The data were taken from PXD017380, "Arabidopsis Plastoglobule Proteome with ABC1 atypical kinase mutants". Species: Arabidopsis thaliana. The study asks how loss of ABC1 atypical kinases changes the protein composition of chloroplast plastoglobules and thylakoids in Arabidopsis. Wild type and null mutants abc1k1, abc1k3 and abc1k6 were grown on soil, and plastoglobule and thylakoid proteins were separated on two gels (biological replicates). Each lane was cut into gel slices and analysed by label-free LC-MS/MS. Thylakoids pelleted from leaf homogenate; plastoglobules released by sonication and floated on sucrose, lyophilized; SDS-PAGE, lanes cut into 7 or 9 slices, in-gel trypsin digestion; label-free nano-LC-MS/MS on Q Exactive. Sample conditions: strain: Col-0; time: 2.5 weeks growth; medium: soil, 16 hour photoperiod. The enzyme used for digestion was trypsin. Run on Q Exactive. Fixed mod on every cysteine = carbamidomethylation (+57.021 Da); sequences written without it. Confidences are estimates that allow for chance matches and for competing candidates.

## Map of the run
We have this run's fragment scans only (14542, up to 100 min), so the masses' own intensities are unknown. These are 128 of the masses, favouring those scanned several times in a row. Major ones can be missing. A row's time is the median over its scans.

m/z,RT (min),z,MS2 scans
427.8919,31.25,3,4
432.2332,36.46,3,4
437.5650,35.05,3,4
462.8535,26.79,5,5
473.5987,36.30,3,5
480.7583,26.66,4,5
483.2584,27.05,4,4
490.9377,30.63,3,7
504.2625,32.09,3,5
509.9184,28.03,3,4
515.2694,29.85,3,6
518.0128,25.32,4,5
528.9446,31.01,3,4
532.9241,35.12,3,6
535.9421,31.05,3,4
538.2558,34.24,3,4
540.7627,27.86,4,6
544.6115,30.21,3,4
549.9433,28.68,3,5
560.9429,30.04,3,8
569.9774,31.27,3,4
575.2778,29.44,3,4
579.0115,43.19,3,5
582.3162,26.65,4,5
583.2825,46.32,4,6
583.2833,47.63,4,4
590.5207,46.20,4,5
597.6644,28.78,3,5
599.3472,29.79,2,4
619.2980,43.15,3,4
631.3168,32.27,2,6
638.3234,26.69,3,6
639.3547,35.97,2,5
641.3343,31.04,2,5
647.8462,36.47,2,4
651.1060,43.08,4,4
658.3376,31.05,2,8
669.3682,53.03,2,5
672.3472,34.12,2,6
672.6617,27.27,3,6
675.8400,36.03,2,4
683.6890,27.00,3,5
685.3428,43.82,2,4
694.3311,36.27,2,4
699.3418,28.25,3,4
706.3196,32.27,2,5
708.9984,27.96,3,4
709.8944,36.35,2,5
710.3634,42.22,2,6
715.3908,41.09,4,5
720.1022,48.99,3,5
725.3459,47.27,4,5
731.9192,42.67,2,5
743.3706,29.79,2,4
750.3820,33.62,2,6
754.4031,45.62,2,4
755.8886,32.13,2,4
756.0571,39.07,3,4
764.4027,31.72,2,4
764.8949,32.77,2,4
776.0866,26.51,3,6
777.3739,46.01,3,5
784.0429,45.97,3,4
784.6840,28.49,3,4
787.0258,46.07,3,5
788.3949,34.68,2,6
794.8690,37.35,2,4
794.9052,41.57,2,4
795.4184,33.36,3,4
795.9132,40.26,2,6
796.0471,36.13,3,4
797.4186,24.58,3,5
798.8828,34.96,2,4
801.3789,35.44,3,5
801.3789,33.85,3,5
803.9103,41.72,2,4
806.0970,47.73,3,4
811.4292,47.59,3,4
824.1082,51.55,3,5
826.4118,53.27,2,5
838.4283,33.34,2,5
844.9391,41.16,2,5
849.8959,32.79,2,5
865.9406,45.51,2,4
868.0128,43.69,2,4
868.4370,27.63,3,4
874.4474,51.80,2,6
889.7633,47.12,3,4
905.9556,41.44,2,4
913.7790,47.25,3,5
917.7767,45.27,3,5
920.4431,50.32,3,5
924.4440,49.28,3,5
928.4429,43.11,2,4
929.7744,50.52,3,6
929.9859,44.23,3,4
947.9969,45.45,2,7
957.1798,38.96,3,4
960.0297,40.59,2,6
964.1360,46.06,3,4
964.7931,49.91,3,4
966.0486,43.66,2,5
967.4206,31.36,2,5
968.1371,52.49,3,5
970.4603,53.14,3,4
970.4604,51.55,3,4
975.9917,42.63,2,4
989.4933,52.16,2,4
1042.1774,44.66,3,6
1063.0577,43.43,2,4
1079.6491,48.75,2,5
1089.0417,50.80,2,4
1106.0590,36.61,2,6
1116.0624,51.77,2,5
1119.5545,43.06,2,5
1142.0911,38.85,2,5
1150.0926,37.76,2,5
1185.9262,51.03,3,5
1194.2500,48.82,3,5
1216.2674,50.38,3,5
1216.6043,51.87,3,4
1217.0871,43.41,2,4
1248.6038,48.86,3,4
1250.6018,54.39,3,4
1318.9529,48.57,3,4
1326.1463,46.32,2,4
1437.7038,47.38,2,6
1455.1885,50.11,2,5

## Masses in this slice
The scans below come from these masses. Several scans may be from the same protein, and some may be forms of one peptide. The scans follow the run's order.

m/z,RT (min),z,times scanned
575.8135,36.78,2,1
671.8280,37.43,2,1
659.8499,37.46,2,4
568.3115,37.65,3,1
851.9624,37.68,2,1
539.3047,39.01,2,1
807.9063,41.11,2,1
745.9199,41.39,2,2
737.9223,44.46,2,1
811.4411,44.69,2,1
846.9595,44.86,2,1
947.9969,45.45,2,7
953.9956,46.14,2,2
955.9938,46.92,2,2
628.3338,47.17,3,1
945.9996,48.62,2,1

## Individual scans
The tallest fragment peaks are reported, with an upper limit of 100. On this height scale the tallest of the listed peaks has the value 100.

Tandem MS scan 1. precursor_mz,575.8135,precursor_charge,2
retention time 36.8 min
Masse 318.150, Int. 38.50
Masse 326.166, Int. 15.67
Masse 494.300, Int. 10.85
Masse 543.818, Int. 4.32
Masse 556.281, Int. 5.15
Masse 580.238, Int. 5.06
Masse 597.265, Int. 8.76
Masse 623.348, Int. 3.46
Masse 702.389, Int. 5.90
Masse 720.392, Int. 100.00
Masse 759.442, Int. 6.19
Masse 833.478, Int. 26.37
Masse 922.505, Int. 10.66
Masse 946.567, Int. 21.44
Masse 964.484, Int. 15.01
Plausible peptides:
- GM(ox)LLPEVFTK - 0.99
Protein: Chlorophyll a-b binding protein 4, chloroplastic (LHCA4, P27521)
Assigned peaks: 720.392 -> y6 | 318.150 -> b3 | 833.478 -> y7 | 946.567 -> y8 | 494.300 -> y4 | 702.389 -> y6-H2O | 543.818 -> prec-CH4SO(2+) | 623.348 -> y5

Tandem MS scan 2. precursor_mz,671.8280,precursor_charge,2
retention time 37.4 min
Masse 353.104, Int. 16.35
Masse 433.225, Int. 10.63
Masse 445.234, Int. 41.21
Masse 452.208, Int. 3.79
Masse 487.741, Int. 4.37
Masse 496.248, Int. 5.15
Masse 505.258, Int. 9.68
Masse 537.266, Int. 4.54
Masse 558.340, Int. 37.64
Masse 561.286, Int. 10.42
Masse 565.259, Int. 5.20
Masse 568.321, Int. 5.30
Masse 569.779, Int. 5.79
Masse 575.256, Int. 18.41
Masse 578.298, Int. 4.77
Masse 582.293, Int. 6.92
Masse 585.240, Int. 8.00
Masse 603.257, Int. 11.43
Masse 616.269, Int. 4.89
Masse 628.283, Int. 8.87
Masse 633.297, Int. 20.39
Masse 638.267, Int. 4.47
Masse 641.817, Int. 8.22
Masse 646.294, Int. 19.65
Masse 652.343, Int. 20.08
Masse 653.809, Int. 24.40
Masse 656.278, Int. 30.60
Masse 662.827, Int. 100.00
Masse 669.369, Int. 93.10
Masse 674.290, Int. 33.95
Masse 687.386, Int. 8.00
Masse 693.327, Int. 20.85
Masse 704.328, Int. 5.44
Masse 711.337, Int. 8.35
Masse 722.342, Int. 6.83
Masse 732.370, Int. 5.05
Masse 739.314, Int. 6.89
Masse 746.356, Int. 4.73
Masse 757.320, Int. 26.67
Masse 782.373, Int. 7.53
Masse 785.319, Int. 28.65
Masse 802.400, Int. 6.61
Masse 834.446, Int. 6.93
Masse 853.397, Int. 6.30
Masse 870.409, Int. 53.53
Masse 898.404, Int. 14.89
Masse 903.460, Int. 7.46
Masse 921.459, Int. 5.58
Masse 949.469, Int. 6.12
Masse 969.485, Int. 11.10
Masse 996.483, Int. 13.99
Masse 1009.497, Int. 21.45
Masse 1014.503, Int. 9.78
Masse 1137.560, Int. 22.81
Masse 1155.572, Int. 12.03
Plausible peptides:
- WFVQAELVNGR with an aluminium ion in place of three protons (+23.958 Da) (unlocalised) - 0.90
Protein: Chlorophyll a-b binding protein 4, chloroplastic (LHCA4, P27521)
Assigned peaks: 662.827 -> prec-H2O(2+) | 870.409 -> a7 | 558.340 -> y5 | 785.319 -> b6 | 757.320 -> a6 | 1009.497 -> y9 | 693.327 -> y6-H2O | 353.104 -> QAE(al) internal | 898.404 -> b7 | 433.225 -> b3 | 561.286 -> b4 | 505.258 -> y9(2+) | 711.337 -> y6 | 782.373 -> y7 | 569.779 -> y10-H2O(2+) | 496.248 -> y9-H2O(2+)

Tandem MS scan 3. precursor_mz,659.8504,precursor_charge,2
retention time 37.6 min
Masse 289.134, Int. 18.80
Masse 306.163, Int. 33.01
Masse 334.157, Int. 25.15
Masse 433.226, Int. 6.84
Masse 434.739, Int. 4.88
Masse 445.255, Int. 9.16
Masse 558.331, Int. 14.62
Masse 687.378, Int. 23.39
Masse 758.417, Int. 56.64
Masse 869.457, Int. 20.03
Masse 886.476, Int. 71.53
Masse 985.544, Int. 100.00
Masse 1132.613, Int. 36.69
Relative to scan 2, the neutral mass is about 23.96 Da lighter. Shared peaks include that scan's b3 and y5. Shifted by that mass: that scan's y6 to 687.378, y7 to 758.417, y9 to 985.544.
Plausible peptides:
- WFVQAELVNGR - 0.99
Protein: Chlorophyll a-b binding protein 4, chloroplastic (LHCA4, P27521)
Assigned peaks: 985.544 -> y9 | 886.476 -> y8 | 758.417 -> y7 | 1132.613 -> y10 | 306.163 -> a2 | 334.157 -> b2 | 687.378 -> y6 | 869.457 -> y8-NH3 | 558.331 -> y5 | 445.255 -> y4 | 433.226 -> b3 | 434.739 -> y8-H2O(2+)

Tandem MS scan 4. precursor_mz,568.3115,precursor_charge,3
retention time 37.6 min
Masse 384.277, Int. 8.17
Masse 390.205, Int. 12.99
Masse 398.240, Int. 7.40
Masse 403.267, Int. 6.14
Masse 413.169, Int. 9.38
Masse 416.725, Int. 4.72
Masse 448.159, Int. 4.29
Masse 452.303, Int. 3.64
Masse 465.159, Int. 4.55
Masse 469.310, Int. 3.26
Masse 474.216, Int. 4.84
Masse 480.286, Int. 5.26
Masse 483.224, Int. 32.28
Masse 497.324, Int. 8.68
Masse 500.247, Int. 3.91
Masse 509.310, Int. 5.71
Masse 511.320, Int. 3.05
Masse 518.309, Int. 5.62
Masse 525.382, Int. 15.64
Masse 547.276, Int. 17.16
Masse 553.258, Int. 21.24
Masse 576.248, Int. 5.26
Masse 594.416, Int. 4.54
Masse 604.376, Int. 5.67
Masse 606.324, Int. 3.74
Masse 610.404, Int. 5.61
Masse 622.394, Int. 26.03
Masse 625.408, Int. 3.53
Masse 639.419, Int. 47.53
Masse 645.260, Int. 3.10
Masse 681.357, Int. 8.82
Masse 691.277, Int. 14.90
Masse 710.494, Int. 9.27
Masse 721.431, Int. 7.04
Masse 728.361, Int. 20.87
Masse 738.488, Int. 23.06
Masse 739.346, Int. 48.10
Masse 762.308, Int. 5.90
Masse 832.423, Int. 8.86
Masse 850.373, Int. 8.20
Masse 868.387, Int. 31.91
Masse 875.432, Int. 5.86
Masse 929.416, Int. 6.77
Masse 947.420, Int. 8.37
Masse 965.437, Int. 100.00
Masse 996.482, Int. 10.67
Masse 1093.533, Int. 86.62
Plausible peptides:
- KIGIINVPEWYDAGK - 0.99
Protein: Chlorophyll a-b binding protein 4, chloroplastic (LHCA4, P27521)
Assigned peaks: 965.437 -> y8 | 739.346 -> y6 | 639.419 -> b6 | 483.224 -> y8(2+) | 868.387 -> y7 | 622.394 -> b6-NH3 | 738.488 -> b7 | 553.258 -> y5 | 525.382 -> b5 | 691.277 -> PEWYD internal | 390.205 -> y4 | 710.494 -> a7 | 947.420 -> y8-H2O | 850.373 -> y7-H2O | 398.240 -> GIIN internal | 762.308 -> PEWYDA internal | 576.248 -> PEWY internal | 474.216 -> y8-H2O(2+)

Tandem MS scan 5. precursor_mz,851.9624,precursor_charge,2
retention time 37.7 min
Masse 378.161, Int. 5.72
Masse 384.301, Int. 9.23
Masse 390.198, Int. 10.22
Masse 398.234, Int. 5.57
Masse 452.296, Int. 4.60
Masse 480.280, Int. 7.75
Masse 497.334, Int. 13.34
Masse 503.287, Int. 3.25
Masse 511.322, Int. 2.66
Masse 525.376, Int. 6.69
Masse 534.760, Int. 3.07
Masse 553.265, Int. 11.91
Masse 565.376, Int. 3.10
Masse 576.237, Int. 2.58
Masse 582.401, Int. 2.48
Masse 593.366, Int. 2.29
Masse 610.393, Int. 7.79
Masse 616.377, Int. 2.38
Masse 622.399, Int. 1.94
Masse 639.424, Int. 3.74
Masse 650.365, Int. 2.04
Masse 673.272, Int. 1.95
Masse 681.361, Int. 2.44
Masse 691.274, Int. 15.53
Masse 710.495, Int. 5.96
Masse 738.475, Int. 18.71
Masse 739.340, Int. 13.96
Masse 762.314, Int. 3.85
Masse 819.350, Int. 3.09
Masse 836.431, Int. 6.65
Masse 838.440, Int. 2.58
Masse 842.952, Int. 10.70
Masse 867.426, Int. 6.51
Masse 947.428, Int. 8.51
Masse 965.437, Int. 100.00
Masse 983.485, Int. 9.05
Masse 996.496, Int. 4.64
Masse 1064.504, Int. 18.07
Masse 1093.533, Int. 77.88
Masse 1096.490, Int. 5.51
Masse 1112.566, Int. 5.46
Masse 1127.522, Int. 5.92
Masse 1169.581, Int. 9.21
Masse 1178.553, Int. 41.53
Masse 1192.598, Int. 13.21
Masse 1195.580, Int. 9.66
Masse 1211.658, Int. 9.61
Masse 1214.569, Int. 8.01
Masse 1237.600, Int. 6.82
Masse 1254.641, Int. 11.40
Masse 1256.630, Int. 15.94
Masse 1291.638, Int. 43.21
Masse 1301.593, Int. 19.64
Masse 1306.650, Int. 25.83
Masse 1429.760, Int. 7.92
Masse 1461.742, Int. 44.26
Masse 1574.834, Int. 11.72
Same neutral mass as scan 4, in a different charge state and at about the same time. Recurring here: scan 4's b5, b6, y4, y5, y6 and y8.
Plausible peptides:
- KIGIINVPEWYDAGK - 0.99
Protein: Chlorophyll a-b binding protein 4, chloroplastic (LHCA4, P27521)
Assigned peaks: 965.437 -> y8 | 1461.742 -> y13 | 1291.638 -> y11 | 1178.553 -> y10 | 1064.504 -> y9 | 691.274 -> PEWYD internal | 739.340 -> y6 | 553.265 -> y5 | 1574.834 -> y14 | 842.952 -> prec-H2O(2+) | 390.198 -> y4 | 947.428 -> y8-H2O | 525.376 -> b5 | 762.314 -> PEWYDA internal | 639.424 -> b6 | 622.399 -> b6-NH3

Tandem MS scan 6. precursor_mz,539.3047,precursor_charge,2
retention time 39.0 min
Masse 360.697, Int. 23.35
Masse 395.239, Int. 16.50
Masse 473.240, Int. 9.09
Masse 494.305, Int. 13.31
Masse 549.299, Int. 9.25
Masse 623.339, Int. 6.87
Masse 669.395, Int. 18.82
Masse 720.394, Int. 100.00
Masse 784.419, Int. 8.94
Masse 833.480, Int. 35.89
Relative to scan 1, the neutral mass is about 73.02 Da lighter. Shared peaks include scan 1's y4, y5, y6 and y7.
Plausible peptides:
- MLLPEVFTK - 0.99
Protein: Chlorophyll a-b binding protein 4, chloroplastic (LHCA4, P27521)
Assigned peaks: 720.394 -> y6 | 833.480 -> y7 | 360.697 -> y6(2+) | 494.305 -> y4 | 473.240 -> PEVF internal | 623.339 -> y5

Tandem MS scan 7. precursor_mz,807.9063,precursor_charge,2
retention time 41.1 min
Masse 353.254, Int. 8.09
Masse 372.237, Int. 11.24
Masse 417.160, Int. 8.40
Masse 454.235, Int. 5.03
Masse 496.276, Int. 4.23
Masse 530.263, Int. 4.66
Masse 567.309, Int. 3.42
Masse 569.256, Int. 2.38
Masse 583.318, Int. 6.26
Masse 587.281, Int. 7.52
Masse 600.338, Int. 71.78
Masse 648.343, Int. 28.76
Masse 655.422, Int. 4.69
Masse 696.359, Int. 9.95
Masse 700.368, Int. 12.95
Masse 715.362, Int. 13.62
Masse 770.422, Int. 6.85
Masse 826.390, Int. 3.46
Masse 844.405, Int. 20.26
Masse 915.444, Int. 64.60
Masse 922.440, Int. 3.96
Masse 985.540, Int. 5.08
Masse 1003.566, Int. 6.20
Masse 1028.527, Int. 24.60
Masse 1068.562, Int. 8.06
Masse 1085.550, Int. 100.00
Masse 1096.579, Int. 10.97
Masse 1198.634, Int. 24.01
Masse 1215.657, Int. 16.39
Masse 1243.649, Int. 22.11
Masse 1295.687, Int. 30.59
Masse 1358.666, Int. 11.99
Plausible peptides:
- GFDPLGLAEDPENLK - 0.99
Protein: Chlorophyll a-b binding protein 4, chloroplastic (LHCA4, P27521)
Assigned peaks: 1085.550 -> y10 | 600.338 -> y5 | 915.444 -> y8 | 1295.687 -> y12 | 648.343 -> y12(2+) | 1028.527 -> y9 | 1198.634 -> y11 | 844.405 -> y7 | 715.362 -> y6 | 700.368 -> b7 | 587.281 -> b6 | 530.263 -> b5 | 826.390 -> y7-H2O

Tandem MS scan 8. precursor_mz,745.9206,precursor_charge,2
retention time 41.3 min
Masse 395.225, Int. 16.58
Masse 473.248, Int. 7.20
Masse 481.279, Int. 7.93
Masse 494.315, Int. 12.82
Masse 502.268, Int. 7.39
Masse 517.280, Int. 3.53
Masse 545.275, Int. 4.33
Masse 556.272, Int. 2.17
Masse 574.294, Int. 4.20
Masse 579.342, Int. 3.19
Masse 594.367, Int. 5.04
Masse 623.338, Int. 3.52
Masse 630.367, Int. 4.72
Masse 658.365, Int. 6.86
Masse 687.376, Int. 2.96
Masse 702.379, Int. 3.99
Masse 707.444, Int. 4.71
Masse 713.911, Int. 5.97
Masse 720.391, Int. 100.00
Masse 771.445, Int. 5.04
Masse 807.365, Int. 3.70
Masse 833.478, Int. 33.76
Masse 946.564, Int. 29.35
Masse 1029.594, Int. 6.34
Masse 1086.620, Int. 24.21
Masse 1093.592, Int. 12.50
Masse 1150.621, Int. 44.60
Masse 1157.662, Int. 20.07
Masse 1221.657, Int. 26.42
Relative to scan 1, this peptide measures about 340.21 Da heavier. The peaks in common include scan 1's y5, y6, y7 and y8. Shifted by that mass: that scan's b3 to 658.365 (b7 here).
Plausible peptides:
- LGVAGM(ox)LLPEVFTK - 0.99
Protein: Chlorophyll a-b binding protein 4, chloroplastic (LHCA4, P27521)
Assigned peaks: 720.391 -> y6 | 1150.621 -> y10 | 833.478 -> y7 | 946.564 -> y8 | 1221.657 -> y11 | 1086.620 -> y10-CH4SO | 1157.662 -> y11-CH4SO | 395.225 -> y3 | 1093.592 -> y9 | 481.279 -> b6-CH4SO | 658.365 -> b7 | 1029.594 -> y9-CH4SO | 771.445 -> b8 | 630.367 -> a7 | 707.444 -> b8-CH4SO | 545.275 -> b6 | 702.379 -> y6-H2O | 517.280 -> a6 | 623.338 -> y5

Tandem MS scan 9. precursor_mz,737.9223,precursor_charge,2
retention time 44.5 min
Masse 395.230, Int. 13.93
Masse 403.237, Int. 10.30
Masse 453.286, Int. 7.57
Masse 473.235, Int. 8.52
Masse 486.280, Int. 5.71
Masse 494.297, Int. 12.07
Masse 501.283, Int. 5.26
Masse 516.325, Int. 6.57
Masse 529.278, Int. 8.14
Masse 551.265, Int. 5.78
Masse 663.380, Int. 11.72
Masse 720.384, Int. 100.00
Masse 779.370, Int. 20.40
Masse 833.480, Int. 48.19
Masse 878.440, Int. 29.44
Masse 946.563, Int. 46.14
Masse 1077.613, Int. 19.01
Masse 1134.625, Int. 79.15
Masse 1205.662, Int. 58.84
Against scan 8, the neutral mass is about 16.00 Da lighter. The peaks in common include scan 8's y3, y6, y7 and y8. Shifted by that mass: scan 8's b6 to 529.278, y9 to 1077.613, y10 to 1134.625, y11 to 1205.662.
Plausible peptides:
- LGVAGMLLPEVFTK - 0.99
Protein: Chlorophyll a-b binding protein 4, chloroplastic (LHCA4, P27521)
Assigned peaks: 720.384 -> y6 | 1134.625 -> y10 | 1205.662 -> y11 | 833.480 -> y7 | 946.563 -> y8 | 1077.613 -> y9 | 395.230 -> y3 | 494.297 -> y4 | 529.278 -> b6 | 501.283 -> a6

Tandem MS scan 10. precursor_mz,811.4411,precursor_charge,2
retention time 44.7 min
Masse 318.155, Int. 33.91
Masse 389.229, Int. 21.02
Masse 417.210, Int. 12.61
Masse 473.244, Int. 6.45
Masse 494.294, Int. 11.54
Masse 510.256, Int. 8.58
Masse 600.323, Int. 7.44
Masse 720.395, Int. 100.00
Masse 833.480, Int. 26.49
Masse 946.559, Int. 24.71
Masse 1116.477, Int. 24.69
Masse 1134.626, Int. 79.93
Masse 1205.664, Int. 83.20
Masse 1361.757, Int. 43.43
Compared with scan 8, this peptide measures about 131.04 Da heavier. Recurring here: that scan's y6, y7 and y8.
Plausible peptides:
- M(ox)LGVAGMLLPEVFTK - 0.99
Protein: Chlorophyll a-b binding protein 4, chloroplastic (LHCA4, P27521)
Assigned peaks: 720.395 -> y6 | 1205.664 -> y11 | 1134.626 -> y10 | 1361.757 -> y13 | 833.480 -> y7 | 946.559 -> y8 | 494.294 -> y4 | 473.244 -> PEVF internal

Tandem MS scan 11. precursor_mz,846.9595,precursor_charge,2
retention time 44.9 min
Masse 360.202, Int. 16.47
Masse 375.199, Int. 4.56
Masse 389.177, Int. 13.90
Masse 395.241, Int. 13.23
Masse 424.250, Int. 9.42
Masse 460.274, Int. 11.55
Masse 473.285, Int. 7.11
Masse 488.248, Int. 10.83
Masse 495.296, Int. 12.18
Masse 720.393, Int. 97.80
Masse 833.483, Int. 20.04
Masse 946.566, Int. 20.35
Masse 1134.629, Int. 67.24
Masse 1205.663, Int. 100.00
Compared with scan 10, this peptide measures about 71.04 Da heavier. The peaks in common include scan 10's y6, y7, y8, y10 and y11.
Plausible peptides:
- AM(ox)LGVAGMLLPEVFTK - 0.90
Protein: Chlorophyll a-b binding protein 4, chloroplastic (LHCA4, P27521)
Assigned peaks: 1205.663 -> y11 | 720.393 -> y6 | 1134.629 -> y10 | 946.566 -> y8 | 833.483 -> y7 | 495.296 -> b6-CH4SO | 488.248 -> b5

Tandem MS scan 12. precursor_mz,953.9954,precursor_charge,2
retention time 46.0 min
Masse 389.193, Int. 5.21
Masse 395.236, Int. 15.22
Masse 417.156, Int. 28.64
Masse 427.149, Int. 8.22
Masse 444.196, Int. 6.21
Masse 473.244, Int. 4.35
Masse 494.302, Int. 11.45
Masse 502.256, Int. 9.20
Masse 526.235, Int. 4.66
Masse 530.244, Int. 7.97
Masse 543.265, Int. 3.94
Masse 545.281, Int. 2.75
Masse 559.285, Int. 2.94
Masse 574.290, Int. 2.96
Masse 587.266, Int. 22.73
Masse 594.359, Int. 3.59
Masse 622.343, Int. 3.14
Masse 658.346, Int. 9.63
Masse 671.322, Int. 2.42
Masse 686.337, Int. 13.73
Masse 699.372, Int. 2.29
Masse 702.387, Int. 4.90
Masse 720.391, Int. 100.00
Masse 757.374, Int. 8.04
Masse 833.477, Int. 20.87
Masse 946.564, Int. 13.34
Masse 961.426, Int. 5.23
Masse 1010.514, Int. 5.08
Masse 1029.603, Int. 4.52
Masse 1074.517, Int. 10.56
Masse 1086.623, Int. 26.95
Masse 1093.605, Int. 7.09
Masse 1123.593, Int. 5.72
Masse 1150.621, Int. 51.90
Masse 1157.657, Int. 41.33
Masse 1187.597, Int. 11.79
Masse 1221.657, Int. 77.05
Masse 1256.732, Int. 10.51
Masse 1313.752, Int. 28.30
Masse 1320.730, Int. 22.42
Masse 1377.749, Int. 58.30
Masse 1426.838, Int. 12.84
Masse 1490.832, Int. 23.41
Compared with scan 11, the neutral mass is about 214.07 Da heavier. Recurring here: scan 11's y6, y7 and y8.
Plausible peptides:
- (fo)-WAMLGVAGM(ox)LLPEVFTK - 0.85
Protein: Chlorophyll a-b binding protein 4, chloroplastic (LHCA4, P27521)
Assigned peaks: 720.391 -> y6 | 1221.657 -> y11 | 1377.749 -> y13 | 1150.621 -> y10 | 1157.657 -> y11-CH4SO | 417.156 -> b3 | 1313.752 -> y13-CH4SO | 1086.623 -> y10-CH4SO | 1490.832 -> y14 | 587.266 -> b5 | 1320.730 -> y12 | 833.477 -> y7 | 395.236 -> y3 | 686.337 -> b6 | 946.564 -> y8 | 1426.838 -> y14-CH4SO | 1187.597 -> b11 | 494.302 -> y4 | 1074.517 -> b10 | 1256.732 -> y12-CH4SO | 757.374 -> b7 | 530.244 -> b4 | 1093.605 -> y9 | 1123.593 -> b11-CH4SO | 961.426 -> b9 | 1010.514 -> b10-CH4SO | 702.387 -> y6-H2O | 1029.603 -> y9-CH4SO | 473.244 -> PEVF internal | 574.290 -> PEVFT internal

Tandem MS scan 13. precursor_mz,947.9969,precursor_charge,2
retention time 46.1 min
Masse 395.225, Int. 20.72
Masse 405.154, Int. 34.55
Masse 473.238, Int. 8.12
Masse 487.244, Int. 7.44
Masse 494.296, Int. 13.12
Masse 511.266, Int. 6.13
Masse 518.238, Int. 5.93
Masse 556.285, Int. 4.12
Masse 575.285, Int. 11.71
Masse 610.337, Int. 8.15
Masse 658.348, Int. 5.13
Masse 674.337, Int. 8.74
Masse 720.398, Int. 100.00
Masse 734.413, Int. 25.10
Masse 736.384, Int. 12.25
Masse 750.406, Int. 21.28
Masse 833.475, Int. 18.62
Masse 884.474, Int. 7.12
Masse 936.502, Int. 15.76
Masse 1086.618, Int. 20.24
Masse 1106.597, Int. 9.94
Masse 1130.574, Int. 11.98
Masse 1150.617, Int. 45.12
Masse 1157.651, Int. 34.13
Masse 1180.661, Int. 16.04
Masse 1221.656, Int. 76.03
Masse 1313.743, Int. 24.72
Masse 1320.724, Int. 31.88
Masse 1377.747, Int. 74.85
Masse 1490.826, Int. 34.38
Against scan 12, the neutral mass is about 12.00 Da lighter. The peaks in common include scan 12's y4, y6, y7, y10, y11, y12, y13 and y14. Shifted by that mass: scan 12's b3 to 405.154, b4 to 518.238, b6 to 674.337.
Plausible peptides:
- WAM(ox)LGVAGM(ox)LLPEVFTK - 0.99
Protein: Chlorophyll a-b binding protein 4, chloroplastic (LHCA4, P27521)
Assigned peaks: 720.398 -> y6 | 1221.656 -> y11 | 1377.747 -> y13 | 1150.617 -> y10 | 405.154 -> b3 | 1490.826 -> y14 | 1157.651 -> y11-CH4SO | 1320.724 -> y12 | 1313.743 -> y13-CH4SO | 395.225 -> y3 | 1086.618 -> y10-CH4SO | 833.475 -> y7 | 494.296 -> y4 | 674.337 -> b6 | 610.337 -> b6-CH4SO | 473.238 -> PEVF internal | 511.266 -> b5-CH4SO | 518.238 -> b4

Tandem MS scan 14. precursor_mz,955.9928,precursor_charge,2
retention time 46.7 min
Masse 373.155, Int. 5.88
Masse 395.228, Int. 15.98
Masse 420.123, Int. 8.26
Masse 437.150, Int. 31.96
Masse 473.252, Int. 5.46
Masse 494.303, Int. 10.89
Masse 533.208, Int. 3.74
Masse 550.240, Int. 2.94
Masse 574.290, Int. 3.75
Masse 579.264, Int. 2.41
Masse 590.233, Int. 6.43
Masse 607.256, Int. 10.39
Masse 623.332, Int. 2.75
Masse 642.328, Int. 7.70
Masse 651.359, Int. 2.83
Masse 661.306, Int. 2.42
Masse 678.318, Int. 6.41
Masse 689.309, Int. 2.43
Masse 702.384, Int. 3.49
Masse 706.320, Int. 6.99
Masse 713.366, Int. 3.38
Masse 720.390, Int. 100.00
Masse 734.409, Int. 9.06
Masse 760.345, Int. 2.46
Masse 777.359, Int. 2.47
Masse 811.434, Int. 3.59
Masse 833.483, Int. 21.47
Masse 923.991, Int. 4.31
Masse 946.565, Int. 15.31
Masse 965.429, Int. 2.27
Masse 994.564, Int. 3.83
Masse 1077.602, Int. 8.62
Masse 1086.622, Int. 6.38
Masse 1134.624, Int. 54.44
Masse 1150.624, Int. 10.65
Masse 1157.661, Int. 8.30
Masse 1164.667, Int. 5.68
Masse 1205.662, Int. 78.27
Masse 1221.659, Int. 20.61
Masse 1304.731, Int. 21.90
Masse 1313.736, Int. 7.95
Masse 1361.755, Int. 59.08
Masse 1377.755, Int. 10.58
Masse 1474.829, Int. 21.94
Against scan 13, the neutral mass is about 15.99 Da heavier. Recurring here: scan 13's y3, y4, y6 and y7.
Plausible peptides:
- W(diox)AM(ox)LGVAGMLLPEVFTK - 0.90
Protein: Chlorophyll a-b binding protein 4, chloroplastic (LHCA4, P27521)
Assigned peaks: 720.390 -> y6 | 1205.662 -> y11 | 1361.755 -> y13 | 1134.624 -> y10 | 437.150 -> b3 | 1474.829 -> y14 | 1304.731 -> y12 | 833.483 -> y7 | 395.228 -> y3 | 946.565 -> y8 | 494.303 -> y4 | 607.256 -> b5 | 1077.602 -> y9 | 642.328 -> b6-CH4SO | 706.320 -> b6 | 923.991 -> prec-CH4SO(2+) | 574.290 -> PEVFT internal | 811.434 -> y15(2+) | 702.384 -> y6-H2O | 713.366 -> b7-CH4SO | 550.240 -> b4 | 623.332 -> y5 | 777.359 -> b7 | 579.264 -> a5 | 965.429 -> b9

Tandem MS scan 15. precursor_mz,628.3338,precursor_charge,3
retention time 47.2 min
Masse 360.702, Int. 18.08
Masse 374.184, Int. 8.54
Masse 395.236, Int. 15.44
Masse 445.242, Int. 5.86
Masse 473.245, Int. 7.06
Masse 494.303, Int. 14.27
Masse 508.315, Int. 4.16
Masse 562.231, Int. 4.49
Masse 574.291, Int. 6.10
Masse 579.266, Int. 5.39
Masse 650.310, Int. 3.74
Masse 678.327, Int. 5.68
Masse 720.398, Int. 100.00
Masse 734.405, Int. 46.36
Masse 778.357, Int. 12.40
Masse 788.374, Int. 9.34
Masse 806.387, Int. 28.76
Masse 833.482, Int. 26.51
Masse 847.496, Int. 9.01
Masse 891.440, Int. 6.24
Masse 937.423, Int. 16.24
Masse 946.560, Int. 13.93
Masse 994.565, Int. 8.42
Against scan 13, the neutral mass is about 12.00 Da lighter. Shared peaks include that scan's y3, y4, y6 and y7.
Plausible peptides:
- W(kyn)AM(ox)LGVAGMLLPEVFTK - 0.85
Protein: Chlorophyll a-b binding protein 4, chloroplastic (LHCA4, P27521)
Assigned peaks: 720.398 -> y6 | 806.387 -> b8 | 833.482 -> y7 | 360.702 -> y6(2+) | 937.423 -> b9 | 395.236 -> y3 | 494.303 -> y4 | 946.560 -> y8 | 788.374 -> b8-H2O | 473.245 -> PEVF internal | 574.291 -> PEVFT internal | 678.327 -> b6 | 579.266 -> b5

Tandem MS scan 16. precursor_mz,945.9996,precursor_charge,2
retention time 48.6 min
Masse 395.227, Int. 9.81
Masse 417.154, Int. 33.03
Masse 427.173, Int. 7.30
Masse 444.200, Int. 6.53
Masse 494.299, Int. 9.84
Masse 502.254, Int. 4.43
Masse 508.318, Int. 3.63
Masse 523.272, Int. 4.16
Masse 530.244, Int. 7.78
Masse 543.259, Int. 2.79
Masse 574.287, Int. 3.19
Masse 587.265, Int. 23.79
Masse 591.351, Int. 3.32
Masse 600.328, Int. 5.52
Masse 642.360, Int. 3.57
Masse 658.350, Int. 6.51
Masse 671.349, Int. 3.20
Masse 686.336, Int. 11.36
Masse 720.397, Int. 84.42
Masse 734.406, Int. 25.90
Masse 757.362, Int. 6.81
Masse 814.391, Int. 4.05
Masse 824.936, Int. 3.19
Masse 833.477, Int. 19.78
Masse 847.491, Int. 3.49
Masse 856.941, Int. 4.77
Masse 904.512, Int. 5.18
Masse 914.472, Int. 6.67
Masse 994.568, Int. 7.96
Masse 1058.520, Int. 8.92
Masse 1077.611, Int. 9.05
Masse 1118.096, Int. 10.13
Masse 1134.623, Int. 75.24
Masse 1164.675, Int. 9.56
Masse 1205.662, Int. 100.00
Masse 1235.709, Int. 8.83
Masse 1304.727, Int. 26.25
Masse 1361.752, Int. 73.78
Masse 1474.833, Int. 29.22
Compared with scan 12, the neutral mass is about 15.99 Da lighter. Shared peaks include that scan's b4, b5, b6, b7, y3, y4, y6 and y7. Shifted by that mass: scan 12's b10 to 1058.520, y9 to 1077.611, y10 to 1134.623, y11 to 1205.662, y12 to 1304.727.
Plausible peptides:
- (fo)-WAMLGVAGMLLPEVFTK - 0.90
Protein: Chlorophyll a-b binding protein 4, chloroplastic (LHCA4, P27521)
Assigned peaks: 1205.662 -> y11 | 720.397 -> y6 | 1134.623 -> y10 | 1361.752 -> y13 | 1474.833 -> y14 | 1304.727 -> y12 | 587.265 -> b5 | 833.477 -> y7 | 686.336 -> b6 | 494.299 -> y4 | 395.227 -> y3 | 1077.611 -> y9 | 1058.520 -> b10 | 530.244 -> b4 | 757.362 -> b7 | 814.391 -> b8 | 574.287 -> PEVFT internal

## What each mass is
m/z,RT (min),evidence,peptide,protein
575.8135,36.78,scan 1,GM(ox)LLPEVFTK,LHCA4
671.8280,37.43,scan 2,"WFVQAELVNGR and an aluminium ion in place of three protons (+23.958 Da), position not fixed by the fragments",LHCA4
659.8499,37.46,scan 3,WFVQAELVNGR,LHCA4
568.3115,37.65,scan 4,KIGIINVPEWYDAGK,LHCA4
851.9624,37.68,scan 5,KIGIINVPEWYDAGK,LHCA4
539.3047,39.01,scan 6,MLLPEVFTK,LHCA4
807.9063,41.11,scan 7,GFDPLGLAEDPENLK,LHCA4
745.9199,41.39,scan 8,LGVAGM(ox)LLPEVFTK,LHCA4
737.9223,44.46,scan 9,LGVAGMLLPEVFTK,LHCA4
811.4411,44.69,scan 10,M(ox)LGVAGMLLPEVFTK,LHCA4
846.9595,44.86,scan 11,AM(ox)LGVAGMLLPEVFTK,LHCA4
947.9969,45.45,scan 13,WAM(ox)LGVAGM(ox)LLPEVFTK,LHCA4
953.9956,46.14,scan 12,(fo)-WAMLGVAGM(ox)LLPEVFTK,LHCA4
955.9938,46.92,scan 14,W(diox)AM(ox)LGVAGMLLPEVFTK,LHCA4
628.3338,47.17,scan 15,W(kyn)AM(ox)LGVAGMLLPEVFTK,LHCA4
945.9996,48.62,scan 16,(fo)-WAMLGVAGMLLPEVFTK,LHCA4

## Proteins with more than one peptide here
- Scans 1, 2, 3, 4, 5, 6, 7, 8, 9, 10, 11, 12, 13, 14, 15 and 16: 9 peptides of Chlorophyll a-b binding protein 4, chloroplastic (LHCA4, P27521). These scans cover residues 76-132 of its 251 residues.